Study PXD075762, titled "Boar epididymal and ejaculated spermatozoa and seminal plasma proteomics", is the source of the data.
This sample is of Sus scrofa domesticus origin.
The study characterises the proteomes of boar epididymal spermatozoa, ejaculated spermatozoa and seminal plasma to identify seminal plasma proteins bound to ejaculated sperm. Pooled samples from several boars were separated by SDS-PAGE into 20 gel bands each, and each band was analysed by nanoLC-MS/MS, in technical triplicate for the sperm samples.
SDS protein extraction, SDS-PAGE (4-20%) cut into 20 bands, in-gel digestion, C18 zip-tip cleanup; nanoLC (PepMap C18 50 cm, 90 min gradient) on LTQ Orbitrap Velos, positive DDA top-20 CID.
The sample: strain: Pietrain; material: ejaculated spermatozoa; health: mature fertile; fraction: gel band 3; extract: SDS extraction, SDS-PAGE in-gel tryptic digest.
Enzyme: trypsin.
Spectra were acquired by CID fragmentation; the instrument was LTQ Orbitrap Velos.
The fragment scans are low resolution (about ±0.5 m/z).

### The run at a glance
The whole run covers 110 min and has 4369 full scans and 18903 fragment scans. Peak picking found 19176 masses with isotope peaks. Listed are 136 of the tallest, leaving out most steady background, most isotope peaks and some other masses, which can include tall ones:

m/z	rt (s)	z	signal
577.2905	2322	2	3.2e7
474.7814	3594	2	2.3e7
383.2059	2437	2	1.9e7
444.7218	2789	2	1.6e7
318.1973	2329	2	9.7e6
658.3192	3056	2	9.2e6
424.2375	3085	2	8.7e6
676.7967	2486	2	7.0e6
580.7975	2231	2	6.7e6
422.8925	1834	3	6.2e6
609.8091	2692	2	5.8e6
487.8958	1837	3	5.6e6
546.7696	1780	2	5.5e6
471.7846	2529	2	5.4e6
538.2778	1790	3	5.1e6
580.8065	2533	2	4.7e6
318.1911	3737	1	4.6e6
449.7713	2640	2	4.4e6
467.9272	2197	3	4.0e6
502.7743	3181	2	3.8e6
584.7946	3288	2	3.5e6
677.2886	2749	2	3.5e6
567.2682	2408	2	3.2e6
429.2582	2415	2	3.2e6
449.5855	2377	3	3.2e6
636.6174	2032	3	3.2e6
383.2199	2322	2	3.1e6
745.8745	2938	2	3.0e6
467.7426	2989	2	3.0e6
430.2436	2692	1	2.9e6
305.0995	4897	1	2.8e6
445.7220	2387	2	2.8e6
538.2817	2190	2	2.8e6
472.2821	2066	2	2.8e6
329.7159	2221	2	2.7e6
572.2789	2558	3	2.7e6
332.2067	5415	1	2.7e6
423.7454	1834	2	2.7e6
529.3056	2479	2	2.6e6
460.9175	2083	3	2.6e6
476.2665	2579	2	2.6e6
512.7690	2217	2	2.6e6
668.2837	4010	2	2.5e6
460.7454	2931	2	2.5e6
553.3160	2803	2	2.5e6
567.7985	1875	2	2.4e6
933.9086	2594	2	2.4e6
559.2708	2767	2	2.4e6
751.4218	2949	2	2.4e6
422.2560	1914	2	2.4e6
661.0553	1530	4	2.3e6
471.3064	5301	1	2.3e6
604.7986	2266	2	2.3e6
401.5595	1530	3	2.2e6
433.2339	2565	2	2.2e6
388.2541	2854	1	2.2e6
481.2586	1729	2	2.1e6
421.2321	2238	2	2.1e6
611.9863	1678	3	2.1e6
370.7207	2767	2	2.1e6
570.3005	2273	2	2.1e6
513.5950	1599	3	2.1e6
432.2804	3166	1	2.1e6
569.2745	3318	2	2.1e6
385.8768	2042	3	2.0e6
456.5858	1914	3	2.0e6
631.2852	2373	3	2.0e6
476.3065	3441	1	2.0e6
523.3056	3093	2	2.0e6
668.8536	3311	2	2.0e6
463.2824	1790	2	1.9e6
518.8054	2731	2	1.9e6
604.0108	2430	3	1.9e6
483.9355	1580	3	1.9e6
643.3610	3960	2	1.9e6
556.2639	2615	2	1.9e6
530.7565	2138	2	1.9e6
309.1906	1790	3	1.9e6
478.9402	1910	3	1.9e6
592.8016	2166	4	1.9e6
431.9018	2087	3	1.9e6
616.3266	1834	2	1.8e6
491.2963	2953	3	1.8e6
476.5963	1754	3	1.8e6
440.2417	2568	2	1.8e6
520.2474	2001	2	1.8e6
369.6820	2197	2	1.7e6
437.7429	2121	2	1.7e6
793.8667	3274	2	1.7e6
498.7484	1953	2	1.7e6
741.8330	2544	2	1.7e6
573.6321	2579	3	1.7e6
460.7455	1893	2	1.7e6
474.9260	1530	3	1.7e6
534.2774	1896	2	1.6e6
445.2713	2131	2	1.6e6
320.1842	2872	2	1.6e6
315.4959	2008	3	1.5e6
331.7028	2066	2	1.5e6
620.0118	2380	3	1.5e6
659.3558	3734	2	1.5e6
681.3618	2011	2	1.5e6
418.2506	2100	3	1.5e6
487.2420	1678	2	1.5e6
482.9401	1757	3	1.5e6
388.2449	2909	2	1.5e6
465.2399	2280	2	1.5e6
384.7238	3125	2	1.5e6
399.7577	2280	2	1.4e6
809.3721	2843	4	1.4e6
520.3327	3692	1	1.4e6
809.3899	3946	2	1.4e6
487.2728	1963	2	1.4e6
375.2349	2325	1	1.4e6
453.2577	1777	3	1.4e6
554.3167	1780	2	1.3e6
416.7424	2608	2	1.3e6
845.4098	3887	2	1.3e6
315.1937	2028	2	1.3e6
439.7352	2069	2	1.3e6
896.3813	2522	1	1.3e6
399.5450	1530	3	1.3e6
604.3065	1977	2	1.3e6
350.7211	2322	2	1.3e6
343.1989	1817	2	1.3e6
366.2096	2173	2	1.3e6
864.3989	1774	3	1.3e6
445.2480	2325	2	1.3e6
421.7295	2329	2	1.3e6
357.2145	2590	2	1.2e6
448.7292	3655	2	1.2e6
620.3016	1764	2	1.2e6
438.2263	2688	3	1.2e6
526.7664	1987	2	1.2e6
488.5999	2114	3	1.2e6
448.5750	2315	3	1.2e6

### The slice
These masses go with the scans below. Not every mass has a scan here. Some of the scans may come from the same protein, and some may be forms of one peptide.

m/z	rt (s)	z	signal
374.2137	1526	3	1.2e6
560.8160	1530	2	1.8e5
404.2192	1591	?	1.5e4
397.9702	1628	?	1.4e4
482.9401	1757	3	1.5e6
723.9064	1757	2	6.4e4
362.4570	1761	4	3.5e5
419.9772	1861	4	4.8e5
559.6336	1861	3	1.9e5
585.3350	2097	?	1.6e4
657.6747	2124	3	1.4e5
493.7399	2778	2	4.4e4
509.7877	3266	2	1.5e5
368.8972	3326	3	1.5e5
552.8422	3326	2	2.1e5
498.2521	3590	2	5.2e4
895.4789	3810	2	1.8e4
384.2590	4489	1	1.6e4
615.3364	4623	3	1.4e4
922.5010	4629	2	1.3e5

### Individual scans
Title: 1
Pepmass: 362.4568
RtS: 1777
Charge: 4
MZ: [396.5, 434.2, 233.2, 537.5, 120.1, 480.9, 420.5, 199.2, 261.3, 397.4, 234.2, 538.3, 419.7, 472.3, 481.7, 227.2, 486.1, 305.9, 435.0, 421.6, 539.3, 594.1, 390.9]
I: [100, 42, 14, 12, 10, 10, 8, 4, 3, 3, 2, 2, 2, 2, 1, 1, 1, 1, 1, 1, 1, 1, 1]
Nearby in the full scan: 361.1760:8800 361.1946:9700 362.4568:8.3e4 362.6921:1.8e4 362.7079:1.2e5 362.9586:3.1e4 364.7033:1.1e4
Suggested sequence: FLLINRKEEER (fairly confident, 90%)
From: Solute carrier family 2, facilitated glucose transporter member 3 (SLC2A3, O62787)
Marked peaks:
120.1  immonium F
233.2  a2
261.3  b2
396.5  y9+++
434.2  y10+++
480.9  y7++
537.5  y8++

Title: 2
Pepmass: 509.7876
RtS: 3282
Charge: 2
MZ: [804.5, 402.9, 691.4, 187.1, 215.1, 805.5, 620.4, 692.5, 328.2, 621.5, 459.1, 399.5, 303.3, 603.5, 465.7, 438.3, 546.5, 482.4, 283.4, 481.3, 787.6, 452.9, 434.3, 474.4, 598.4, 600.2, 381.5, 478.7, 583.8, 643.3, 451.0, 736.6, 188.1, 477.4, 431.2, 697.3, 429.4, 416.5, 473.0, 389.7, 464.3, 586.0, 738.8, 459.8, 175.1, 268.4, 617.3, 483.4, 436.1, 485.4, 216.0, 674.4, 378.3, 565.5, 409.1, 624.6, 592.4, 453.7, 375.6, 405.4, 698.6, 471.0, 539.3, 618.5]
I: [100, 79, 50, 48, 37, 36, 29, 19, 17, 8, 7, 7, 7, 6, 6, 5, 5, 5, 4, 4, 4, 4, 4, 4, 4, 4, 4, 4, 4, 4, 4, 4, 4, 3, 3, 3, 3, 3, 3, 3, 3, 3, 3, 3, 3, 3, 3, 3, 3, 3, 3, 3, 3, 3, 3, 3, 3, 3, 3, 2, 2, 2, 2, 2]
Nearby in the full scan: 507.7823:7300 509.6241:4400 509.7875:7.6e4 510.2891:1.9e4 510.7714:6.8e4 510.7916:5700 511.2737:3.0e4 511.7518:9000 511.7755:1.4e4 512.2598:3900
Suggested sequence: TILEKMQR (confident, 98%)
From: Exportin-5 (A0A8D1AZF2)
Marked peaks:
175.1  y1
187.1  a2
215.1  b2
303.3  y2
328.2  b3
402.9  y6++
434.3  y3
674.4  y5-NH3
691.4  y5
692.5  y5 M+1
804.5  y6
805.5  y6 M+1

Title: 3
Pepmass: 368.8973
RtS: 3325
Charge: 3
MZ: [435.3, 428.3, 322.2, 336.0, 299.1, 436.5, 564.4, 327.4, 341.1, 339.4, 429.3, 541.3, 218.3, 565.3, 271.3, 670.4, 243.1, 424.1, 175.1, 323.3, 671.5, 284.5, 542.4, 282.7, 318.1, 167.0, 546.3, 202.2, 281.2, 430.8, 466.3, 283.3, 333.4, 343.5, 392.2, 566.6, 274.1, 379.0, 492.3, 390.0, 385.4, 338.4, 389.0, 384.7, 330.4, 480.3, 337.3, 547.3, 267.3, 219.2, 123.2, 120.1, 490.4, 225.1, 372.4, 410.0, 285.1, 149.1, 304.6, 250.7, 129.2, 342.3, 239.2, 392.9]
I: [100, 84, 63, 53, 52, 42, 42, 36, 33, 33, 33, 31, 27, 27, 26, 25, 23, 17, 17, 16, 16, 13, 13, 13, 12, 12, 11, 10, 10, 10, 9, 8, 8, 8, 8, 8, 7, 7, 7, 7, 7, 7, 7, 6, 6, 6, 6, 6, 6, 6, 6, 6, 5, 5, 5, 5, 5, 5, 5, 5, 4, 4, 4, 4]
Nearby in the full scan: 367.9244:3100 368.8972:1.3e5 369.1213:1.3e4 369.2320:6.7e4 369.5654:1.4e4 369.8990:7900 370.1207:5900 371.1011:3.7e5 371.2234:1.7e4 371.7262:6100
Suggested sequence: KVTVLELFR (confident, 99%)
From: Solute carrier family 2, facilitated glucose transporter member 3 (SLC2A3, O62787)
Marked peaks:
120.1  immonium F
175.1  y1
218.3  y3++
271.3  b5++
282.7  y4++
322.2  y2
336.0  b6++
339.4  y5++
428.3  b4
429.3  b4 M+1
435.3  y3
541.3  b5
542.4  b5 M+1
546.3  y4-H2O
564.4  y4
670.4  b6

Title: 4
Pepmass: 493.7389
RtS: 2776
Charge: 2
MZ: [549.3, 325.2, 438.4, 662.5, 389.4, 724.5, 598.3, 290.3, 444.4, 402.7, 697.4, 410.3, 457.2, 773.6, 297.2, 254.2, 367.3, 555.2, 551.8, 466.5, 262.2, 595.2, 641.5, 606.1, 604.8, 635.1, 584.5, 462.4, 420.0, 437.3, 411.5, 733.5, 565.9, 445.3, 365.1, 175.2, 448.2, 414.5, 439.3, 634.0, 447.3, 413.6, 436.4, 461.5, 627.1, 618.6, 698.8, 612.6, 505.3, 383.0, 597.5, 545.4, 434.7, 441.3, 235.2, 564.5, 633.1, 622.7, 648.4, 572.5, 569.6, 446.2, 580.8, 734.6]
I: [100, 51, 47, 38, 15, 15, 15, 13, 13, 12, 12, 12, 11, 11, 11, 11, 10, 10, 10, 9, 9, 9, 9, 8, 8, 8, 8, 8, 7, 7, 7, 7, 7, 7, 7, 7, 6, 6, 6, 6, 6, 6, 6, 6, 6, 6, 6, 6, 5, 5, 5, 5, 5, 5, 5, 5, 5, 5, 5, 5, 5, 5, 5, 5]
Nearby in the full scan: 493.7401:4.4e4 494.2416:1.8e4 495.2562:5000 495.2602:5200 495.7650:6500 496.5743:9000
Suggested sequence: [Gln->pyro-Glu]-QAAALC[Carbamidomethyl]VDR (confident, 99%)
From: Hormone-sensitive lipase (LIPE, Q68J42)
Marked peaks:
175.2  y1
254.2  b3
290.3  y2
325.2  b4
367.3  y6++
389.4  y3
402.7  y7++
438.4  b5 or y8++
549.3  y4
598.3  b6
662.5  y5
697.4  b7
733.5  y6

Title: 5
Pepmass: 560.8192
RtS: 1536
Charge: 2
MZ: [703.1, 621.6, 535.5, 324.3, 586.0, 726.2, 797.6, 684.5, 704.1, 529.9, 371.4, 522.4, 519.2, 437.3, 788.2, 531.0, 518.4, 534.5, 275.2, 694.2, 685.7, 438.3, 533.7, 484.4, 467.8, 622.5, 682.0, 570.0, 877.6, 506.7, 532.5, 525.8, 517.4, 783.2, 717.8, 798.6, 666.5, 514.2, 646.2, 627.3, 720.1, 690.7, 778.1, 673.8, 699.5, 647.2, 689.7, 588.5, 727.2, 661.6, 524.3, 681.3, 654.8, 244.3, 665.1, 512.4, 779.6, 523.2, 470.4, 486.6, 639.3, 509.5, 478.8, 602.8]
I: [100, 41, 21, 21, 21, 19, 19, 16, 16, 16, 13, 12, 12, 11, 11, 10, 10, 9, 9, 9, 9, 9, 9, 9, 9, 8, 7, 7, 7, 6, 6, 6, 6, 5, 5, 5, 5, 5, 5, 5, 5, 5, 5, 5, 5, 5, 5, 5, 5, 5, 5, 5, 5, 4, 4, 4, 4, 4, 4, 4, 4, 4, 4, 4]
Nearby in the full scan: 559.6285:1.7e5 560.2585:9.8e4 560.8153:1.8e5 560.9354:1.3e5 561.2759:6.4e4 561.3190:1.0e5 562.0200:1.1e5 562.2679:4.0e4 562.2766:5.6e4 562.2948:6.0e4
Suggested sequence: WHLGGTPKPK (fairly confident, 90%)
From: Polycystin-2-like protein 2 (PKD2L2, I3LK18)
Marked peaks:
244.3  y2
324.3  b2
437.3  b3
666.5  y7-H2O
684.5  y7
685.7  y7 M+1
779.6  y8-H2O
797.6  y8
798.6  y8 M+1
877.6  b8

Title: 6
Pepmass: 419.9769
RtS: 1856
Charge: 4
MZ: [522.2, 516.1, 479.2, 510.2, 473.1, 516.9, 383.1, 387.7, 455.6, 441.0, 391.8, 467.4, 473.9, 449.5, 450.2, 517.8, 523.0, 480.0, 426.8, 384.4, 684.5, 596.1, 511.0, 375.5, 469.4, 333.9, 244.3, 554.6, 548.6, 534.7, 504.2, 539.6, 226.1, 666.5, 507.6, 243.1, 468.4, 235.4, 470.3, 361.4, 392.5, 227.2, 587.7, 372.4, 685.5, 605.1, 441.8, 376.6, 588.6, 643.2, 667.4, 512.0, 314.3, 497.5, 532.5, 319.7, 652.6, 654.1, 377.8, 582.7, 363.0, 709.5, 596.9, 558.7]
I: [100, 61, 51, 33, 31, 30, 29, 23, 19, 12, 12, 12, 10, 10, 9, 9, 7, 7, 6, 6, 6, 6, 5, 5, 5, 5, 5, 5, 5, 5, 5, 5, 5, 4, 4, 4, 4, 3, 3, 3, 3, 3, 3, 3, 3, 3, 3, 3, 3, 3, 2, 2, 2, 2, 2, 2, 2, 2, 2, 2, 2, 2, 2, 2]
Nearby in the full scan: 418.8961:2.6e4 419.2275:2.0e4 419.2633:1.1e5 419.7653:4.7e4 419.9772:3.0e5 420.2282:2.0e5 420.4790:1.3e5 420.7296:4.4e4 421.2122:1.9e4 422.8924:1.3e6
Suggested sequence: [Acetyl]-AEASRWHLGGTPKPK (confident, 99%)
From: Polycystin-2-like protein 2 (PKD2L2, I3LK18)
Marked peaks:
243.1  b2
244.3  y2
383.1  b4-H2O
441.0  b7++
455.6  y12+++
469.4  y4
479.2  y13+++
522.2  y14+++
684.5  y7
685.5  y7 M+1

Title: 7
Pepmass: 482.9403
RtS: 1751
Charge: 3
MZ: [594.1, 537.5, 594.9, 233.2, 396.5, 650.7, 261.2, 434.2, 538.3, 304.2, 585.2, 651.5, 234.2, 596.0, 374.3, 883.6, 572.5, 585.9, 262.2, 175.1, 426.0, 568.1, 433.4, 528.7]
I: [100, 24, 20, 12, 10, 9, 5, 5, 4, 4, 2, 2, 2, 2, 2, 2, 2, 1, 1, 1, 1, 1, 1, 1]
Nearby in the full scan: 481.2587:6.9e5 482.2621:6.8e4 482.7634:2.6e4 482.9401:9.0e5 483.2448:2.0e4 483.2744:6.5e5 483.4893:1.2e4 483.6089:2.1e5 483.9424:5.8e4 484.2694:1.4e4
The same neutral mass as scan 1, at another charge and at about the same time. The peaks in common include scan 1's b2, y8++ and y9+++.
Suggested sequence: FLLINRKEEER (confident, 99%)
From: Solute carrier family 2, facilitated glucose transporter member 3 (SLC2A3, O62787)
Marked peaks:
233.2  a2
261.2  b2
304.2  y2
374.3  b3
396.5  y9+++
537.5  y8++
594.1  y9++
650.7  y10++

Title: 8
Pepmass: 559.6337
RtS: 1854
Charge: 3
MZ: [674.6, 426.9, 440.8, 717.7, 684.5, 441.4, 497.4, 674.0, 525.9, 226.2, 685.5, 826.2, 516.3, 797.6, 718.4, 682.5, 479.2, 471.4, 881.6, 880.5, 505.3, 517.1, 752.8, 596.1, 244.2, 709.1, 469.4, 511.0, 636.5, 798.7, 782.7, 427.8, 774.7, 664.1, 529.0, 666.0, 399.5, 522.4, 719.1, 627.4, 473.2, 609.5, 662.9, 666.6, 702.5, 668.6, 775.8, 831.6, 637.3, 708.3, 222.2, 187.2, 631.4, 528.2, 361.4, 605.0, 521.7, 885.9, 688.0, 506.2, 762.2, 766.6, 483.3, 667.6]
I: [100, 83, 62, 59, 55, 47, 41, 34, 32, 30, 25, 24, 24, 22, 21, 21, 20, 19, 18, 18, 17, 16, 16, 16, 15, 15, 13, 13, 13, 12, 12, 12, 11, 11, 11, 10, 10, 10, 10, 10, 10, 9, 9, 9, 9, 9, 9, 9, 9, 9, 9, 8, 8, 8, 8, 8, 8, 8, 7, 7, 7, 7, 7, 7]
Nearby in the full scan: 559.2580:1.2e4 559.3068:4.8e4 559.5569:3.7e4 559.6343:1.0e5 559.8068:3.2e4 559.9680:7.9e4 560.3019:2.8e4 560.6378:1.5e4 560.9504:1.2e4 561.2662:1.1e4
The same neutral mass as scan 6, in a different charge state and at about the same time. Recurring here: scan 6's b7++, y2, y4 and y7.
Suggested sequence: [Acetyl]-AEASRWHLGGTPKPK (confident, 99%)
From: Polycystin-2-like protein 2 (PKD2L2, I3LK18)
Marked peaks:
244.2  y2
399.5  y8++
440.8  b7++
469.4  y4
497.4  b8++
525.9  b9++
605.0  b11++
609.5  y6-H2O
627.4  y6
682.5  y12++
684.5  y7
685.5  y7 M+1
717.7  b13++
782.7  y14++
797.6  y8
798.7  y8 M+1
880.5  b7

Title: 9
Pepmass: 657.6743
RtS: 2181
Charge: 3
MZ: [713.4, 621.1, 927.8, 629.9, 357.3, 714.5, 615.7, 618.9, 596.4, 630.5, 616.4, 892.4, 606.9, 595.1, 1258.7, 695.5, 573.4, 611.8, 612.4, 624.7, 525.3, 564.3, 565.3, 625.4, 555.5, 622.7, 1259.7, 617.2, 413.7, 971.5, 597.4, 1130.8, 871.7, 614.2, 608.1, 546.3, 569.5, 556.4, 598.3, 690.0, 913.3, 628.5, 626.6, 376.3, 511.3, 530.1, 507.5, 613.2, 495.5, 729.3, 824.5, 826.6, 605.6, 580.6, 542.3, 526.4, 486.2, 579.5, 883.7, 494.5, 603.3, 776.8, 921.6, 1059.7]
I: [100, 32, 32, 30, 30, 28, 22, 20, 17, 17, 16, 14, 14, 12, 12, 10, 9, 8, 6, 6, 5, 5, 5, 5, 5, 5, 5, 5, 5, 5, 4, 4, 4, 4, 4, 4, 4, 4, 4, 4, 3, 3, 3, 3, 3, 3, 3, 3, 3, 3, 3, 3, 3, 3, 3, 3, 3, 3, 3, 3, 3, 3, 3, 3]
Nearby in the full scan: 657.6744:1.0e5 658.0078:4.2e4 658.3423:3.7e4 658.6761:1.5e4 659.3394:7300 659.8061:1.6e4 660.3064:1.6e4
Suggested sequence: AEKGPIVEM[Oxidation]SSIPPSKDAV (leaning, 75%); another sequence or form (doubtful, 25%)
From: Solute carrier family 2, facilitated glucose transporter member 3 (SLC2A3, O62787), if the peptide is right
Marked peaks:
357.3  y7++
573.4  b11++
595.1  b17+++
596.4  b6
597.4  b6 M+1
616.4  y6
617.2  y6 M+1
618.9  b18+++
621.1  b12-H2O++
629.9  b12++
695.5  b7
713.4  y7
714.5  y7 M+1
824.5  b8
826.6  y8
892.4  b17++
927.8  b18++
971.5  b9
1258.7  b12
1259.7  b12 M+1

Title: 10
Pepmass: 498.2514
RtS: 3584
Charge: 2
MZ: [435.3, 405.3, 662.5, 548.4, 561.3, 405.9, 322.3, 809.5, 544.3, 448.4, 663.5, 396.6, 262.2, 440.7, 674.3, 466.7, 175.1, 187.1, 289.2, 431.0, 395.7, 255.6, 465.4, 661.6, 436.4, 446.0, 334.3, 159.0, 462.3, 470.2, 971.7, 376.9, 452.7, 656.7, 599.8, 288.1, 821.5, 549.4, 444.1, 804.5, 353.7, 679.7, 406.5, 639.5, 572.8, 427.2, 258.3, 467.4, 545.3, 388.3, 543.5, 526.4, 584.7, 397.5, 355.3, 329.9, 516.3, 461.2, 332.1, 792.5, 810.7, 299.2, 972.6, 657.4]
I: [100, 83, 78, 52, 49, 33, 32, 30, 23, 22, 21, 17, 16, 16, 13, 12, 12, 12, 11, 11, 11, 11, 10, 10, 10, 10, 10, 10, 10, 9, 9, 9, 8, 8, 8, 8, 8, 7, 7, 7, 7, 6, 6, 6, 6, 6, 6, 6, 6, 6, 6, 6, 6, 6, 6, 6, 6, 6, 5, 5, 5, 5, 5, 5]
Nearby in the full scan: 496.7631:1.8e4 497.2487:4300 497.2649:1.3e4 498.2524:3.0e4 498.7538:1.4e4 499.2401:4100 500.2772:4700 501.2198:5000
Suggested sequence: DAFNLLM[Oxidation]R (confident, 99%)
From: Choline transporter-like protein (SLC44A5, A0A8D1FWG0)
Marked peaks:
159.0  a2
175.1  y1
187.1  b2
322.3  y2
334.3  b3
405.3  y6++
435.3  y3
436.4  y3 M+1
440.7  y7++
544.3  b5-NH3
545.3  b5-NH3 M+1
548.4  y4
549.4  y4 M+1
561.3  b5
657.4  b6-NH3
662.5  y5
663.5  y5 M+1
674.3  b6
792.5  y6-NH3
804.5  b7-NH3
809.5  y6
821.5  b7

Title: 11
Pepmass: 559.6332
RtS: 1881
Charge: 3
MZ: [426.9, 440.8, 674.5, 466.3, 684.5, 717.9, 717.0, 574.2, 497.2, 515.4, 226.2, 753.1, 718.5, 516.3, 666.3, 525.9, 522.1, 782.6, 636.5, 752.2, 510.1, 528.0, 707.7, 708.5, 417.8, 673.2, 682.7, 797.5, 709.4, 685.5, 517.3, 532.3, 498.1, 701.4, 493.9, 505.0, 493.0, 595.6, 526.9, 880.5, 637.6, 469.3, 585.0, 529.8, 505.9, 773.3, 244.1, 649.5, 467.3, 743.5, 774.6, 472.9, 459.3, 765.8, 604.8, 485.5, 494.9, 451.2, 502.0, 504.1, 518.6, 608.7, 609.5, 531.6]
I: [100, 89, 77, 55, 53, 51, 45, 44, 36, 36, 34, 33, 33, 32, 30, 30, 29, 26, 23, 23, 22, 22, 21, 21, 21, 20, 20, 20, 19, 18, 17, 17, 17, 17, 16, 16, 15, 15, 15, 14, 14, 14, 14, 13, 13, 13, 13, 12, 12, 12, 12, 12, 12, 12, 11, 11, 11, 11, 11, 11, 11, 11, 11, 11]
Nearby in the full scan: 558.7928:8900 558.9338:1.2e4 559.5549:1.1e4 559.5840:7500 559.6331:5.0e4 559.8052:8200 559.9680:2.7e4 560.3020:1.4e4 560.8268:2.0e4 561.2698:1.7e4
The same neutral mass as scan 6, at another charge and at about the same time. Recurring here: scan 6's b7++, y2, y4 and y7.
Suggested sequence: [Acetyl]-AEASRWHLGGTPKPK (confident, 99%)
From: Polycystin-2-like protein 2 (PKD2L2, I3LK18)
Marked peaks:
226.2  y2-H2O
244.1  y2
440.8  b7++
469.3  y4
497.2  b8++
525.9  b9++
604.8  b11++
682.7  y12++
684.5  y7
685.5  y7 M+1
743.5  b6
765.8  b14++
782.6  y14++
797.5  y8
880.5  b7

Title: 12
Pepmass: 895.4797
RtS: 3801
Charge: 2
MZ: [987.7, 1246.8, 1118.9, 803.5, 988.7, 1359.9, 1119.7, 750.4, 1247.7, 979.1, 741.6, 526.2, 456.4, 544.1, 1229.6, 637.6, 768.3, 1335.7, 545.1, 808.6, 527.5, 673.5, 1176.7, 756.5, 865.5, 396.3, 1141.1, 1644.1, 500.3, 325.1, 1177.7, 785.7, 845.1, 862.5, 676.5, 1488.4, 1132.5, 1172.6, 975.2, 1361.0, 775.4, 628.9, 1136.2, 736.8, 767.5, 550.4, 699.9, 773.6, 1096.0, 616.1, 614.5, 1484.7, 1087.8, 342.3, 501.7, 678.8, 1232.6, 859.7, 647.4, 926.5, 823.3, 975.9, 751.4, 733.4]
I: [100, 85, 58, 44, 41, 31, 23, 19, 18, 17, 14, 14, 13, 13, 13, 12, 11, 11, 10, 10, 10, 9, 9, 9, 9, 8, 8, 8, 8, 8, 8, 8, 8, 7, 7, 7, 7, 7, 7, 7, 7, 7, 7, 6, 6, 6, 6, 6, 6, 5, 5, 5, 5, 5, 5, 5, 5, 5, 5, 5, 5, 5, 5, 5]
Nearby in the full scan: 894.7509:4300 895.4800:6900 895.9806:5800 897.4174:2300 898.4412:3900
Suggested sequence: SSQGAIQMPLYSAPIVK (confident, 99%)
From: Hormone-sensitive lipase (LIPE, Q68J42)
Marked peaks:
456.4  y4
526.2  b6-H2O
527.5  y5
614.5  y6
775.4  a8
803.5  b8
808.6  y15++
987.7  y9
988.7  y9 M+1
1118.9  y10
1119.7  y10 M+1
1176.7  b11
1177.7  b11 M+1
1246.8  y11
1247.7  y11 M+1
1359.9  y12
1361.0  y12 M+1

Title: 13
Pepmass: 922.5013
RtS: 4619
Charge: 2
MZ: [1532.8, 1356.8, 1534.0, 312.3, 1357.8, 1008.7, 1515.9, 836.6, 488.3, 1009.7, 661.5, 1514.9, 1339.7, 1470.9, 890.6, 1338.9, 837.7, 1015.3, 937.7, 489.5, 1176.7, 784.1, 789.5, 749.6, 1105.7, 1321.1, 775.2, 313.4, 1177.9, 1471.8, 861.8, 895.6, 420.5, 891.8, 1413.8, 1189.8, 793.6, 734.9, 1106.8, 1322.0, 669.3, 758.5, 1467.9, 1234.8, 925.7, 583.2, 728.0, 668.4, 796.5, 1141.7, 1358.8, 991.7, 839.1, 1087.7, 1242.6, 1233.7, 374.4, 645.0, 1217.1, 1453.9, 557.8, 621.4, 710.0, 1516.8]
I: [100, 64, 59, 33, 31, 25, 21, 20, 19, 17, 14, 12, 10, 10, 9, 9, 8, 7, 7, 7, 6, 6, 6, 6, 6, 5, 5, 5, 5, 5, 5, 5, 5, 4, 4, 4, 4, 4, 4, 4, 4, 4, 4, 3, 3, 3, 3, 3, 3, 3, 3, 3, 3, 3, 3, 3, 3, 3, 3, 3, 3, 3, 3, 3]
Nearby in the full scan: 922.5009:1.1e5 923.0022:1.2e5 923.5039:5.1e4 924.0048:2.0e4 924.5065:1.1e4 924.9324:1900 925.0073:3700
Suggested sequence: FILNPPGPATPAGPTTPPV (confident, 99%)
From: Hormone-sensitive lipase (LIPE, Q68J42)
Marked peaks:
312.3  y3
374.4  b3
488.3  b4
489.5  b4 M+1
668.4  y7
836.6  b8 or y9
890.6  b9-NH3
937.7  y10
991.7  b10-NH3
1008.7  b10 or y11
1176.7  b12
1233.7  b13
1338.9  y15-H2O
1356.8  y15
1357.8  y15 M+1
1413.8  b15-H2O
1453.9  y16-NH3
1470.9  y16
1471.8  y16 M+1
1514.9  b16-H2O
1515.9  b16-NH3
1516.8  b16-NH3 M+1
1532.8  b16
1534.0  b16 M+1

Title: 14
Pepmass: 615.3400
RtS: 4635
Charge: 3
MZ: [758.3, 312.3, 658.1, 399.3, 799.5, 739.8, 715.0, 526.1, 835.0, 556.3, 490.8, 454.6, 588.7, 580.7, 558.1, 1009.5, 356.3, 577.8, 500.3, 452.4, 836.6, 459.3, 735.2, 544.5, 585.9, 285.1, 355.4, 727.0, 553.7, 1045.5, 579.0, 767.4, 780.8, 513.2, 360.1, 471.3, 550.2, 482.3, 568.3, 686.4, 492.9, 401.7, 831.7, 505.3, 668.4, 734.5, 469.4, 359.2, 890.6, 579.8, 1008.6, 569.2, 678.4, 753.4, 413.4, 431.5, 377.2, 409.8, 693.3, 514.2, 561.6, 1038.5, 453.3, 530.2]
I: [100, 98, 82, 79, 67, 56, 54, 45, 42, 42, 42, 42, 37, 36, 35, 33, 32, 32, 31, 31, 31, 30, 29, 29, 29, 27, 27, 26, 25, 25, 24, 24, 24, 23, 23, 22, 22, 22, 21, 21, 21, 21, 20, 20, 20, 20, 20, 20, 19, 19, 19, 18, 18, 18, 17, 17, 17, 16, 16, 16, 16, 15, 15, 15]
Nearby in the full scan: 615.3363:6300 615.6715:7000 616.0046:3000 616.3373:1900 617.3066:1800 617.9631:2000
Suggested sequence: FILNPPGPATPAGPTTPPV (fairly confident, 90%)
From: Hormone-sensitive lipase (LIPE, Q68J42)
Marked peaks:
312.3  y3
413.4  y4
454.6  b9++
471.3  b4-NH3
553.7  b11++
588.7  b12++
668.4  y7
758.3  b16-H2O++
767.4  b16++
836.6  y9 or b8
1008.6  y11 or b10

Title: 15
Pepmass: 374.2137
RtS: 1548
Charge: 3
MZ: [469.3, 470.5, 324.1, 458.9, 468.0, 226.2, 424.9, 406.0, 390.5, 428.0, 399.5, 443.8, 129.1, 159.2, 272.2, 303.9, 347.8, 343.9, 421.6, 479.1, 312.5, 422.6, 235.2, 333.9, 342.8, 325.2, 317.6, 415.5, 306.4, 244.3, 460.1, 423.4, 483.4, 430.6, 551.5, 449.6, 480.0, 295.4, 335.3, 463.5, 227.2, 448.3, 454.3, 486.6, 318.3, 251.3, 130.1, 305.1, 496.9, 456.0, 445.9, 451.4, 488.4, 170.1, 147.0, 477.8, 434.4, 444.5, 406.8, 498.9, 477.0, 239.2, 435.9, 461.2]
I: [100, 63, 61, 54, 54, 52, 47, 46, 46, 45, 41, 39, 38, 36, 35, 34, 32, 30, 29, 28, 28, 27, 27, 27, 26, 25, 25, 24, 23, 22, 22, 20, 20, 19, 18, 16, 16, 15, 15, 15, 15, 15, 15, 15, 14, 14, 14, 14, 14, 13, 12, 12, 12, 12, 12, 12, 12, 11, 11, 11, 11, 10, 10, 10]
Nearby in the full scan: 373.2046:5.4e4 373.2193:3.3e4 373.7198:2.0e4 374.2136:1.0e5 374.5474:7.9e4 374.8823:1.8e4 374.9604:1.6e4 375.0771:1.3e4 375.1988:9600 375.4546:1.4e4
Against scan 11, this peptide measures about 556.26 Da lighter. Shared peaks include that scan's y2 and y4. Shifted by that mass: that scan's b7 to 324.1 (b2 here).
Suggested sequence: WHLGGTPKPK (confident, 99%)
From: Polycystin-2-like protein 2 (PKD2L2, I3LK18)
Marked peaks:
129.1  y1-H2O
147.0  y1
159.2  immonium W
226.2  y2-H2O
244.3  y2
324.1  b2
342.8  y7++
399.5  y8++
468.0  y9++
469.3  y4

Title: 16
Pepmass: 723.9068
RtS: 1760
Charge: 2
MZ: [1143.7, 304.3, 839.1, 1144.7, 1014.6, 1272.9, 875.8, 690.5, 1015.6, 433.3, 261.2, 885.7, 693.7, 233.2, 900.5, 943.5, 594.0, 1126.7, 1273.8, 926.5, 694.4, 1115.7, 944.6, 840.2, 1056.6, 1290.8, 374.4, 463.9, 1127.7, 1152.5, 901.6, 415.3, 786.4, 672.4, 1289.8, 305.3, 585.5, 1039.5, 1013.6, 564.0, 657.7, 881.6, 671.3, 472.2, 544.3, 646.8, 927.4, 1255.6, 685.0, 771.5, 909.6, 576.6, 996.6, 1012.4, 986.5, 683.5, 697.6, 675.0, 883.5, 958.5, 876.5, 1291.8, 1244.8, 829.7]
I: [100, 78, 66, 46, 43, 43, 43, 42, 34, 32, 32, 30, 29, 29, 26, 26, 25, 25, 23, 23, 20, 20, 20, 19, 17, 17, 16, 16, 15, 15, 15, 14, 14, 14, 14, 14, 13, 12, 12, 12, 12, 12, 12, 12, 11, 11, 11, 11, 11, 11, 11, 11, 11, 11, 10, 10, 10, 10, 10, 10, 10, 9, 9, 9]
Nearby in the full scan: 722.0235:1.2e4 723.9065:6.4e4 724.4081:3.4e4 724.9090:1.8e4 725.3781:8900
The same neutral mass as scan 7, in a different charge state and at about the same time. The peaks in common include scan 7's b2, b3, y2 and y9++.
Suggested sequence: FLLINRKEEER (confident, 99%)
From: Solute carrier family 2, facilitated glucose transporter member 3 (SLC2A3, O62787)
Marked peaks:
233.2  a2
261.2  b2
304.3  y2
374.4  b3
433.3  y3
544.3  y4-H2O
594.0  y9++
672.4  y5-H2O
690.5  y5
885.7  b7
943.5  y7-NH3
996.6  b8-H2O
1014.6  b8
1015.6  b8 M+1
1056.6  y8-NH3
1115.7  a9
1126.7  b9-NH3
1127.7  b9-NH3 M+1
1143.7  b9
1144.7  b9 M+1
1244.8  a10
1272.9  b10
1273.8  b10 M+1

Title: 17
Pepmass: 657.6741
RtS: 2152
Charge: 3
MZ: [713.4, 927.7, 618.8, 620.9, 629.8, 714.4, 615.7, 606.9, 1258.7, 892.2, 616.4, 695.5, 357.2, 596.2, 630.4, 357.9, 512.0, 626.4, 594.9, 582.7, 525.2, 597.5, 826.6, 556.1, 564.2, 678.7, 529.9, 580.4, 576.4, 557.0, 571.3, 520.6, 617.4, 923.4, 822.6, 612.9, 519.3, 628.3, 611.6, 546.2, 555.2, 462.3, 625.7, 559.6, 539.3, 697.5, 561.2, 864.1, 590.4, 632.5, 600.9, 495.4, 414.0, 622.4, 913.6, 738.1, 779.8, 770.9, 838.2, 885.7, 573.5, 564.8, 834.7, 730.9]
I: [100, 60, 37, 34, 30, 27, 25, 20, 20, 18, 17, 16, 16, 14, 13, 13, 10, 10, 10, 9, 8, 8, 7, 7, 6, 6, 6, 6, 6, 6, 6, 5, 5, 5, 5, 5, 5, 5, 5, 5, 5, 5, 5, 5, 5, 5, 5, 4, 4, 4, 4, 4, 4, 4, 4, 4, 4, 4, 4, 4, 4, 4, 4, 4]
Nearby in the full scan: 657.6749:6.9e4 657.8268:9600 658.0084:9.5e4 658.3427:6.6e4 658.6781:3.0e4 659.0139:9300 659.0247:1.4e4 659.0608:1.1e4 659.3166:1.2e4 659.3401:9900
Suggested sequence: AEKGPIVEM[Oxidation]SSIPPSKDAV (confident, 99%)
From: Solute carrier family 2, facilitated glucose transporter member 3 (SLC2A3, O62787)
Marked peaks:
357.2  y7++
519.3  y5
529.9  b10++
573.5  b11++
616.4  y6
617.4  y6 M+1
618.8  b18+++
620.9  b12-H2O++
629.8  b12++
695.5  b7
713.4  y7
714.4  y7 M+1
826.6  y8
834.7  b16++
892.2  b17++
913.6  y9
927.7  b18++
1258.7  b12

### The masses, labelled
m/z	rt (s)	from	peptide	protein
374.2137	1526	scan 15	WHLGGTPKPK	PKD2L2
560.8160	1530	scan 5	WHLGGTPKPK	PKD2L2
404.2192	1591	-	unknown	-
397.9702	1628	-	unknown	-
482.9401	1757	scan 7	FLLINRKEEER	SLC2A3
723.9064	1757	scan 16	FLLINRKEEER	SLC2A3
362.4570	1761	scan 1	FLLINRKEEER	SLC2A3
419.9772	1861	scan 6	[Acetyl]-AEASRWHLGGTPKPK	PKD2L2
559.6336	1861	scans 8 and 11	[Acetyl]-AEASRWHLGGTPKPK	PKD2L2
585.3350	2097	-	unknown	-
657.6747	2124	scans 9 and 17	AEKGPIVEM[Oxidation]SSIPPSKDAV	SLC2A3
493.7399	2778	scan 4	[Gln->pyro-Glu]-QAAALC[Carbamidomethyl]VDR	LIPE
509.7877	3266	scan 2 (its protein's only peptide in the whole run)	TILEKMQR	Exportin-5 (A0A8D1AZF2) (rests on one peptide)
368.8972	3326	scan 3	KVTVLELFR	SLC2A3
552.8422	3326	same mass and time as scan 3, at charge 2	KVTVLELFR	SLC2A3
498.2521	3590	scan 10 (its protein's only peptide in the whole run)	DAFNLLM[Oxidation]R	SLC44A5 (rests on one peptide)
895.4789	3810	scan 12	SSQGAIQMPLYSAPIVK	LIPE
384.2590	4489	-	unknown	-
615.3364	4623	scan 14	FILNPPGPATPAGPTTPPV	LIPE
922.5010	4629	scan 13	FILNPPGPATPAGPTTPPV	LIPE

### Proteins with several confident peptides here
- Scans 1, 3, 7, 16 and 17: 3 peptides of Solute carrier family 2, facilitated glucose transporter member 3 (SLC2A3, O62787). These scans cover residues 211-221, 254-262 and 475-493 of its 493 residues. Scan 9 may belong here too.
- Scans 4, 12, 13 and 14: 3 peptides of Hormone-sensitive lipase (LIPE, Q68J42). These scans cover residues 647-663, 735-743 and 746-764 of its 764 residues.
- Scans 5, 6, 8, 11 and 15: 2 peptides of Polycystin-2-like protein 2 (PKD2L2, I3LK18). These scans cover residues 2-16 of its 626 residues.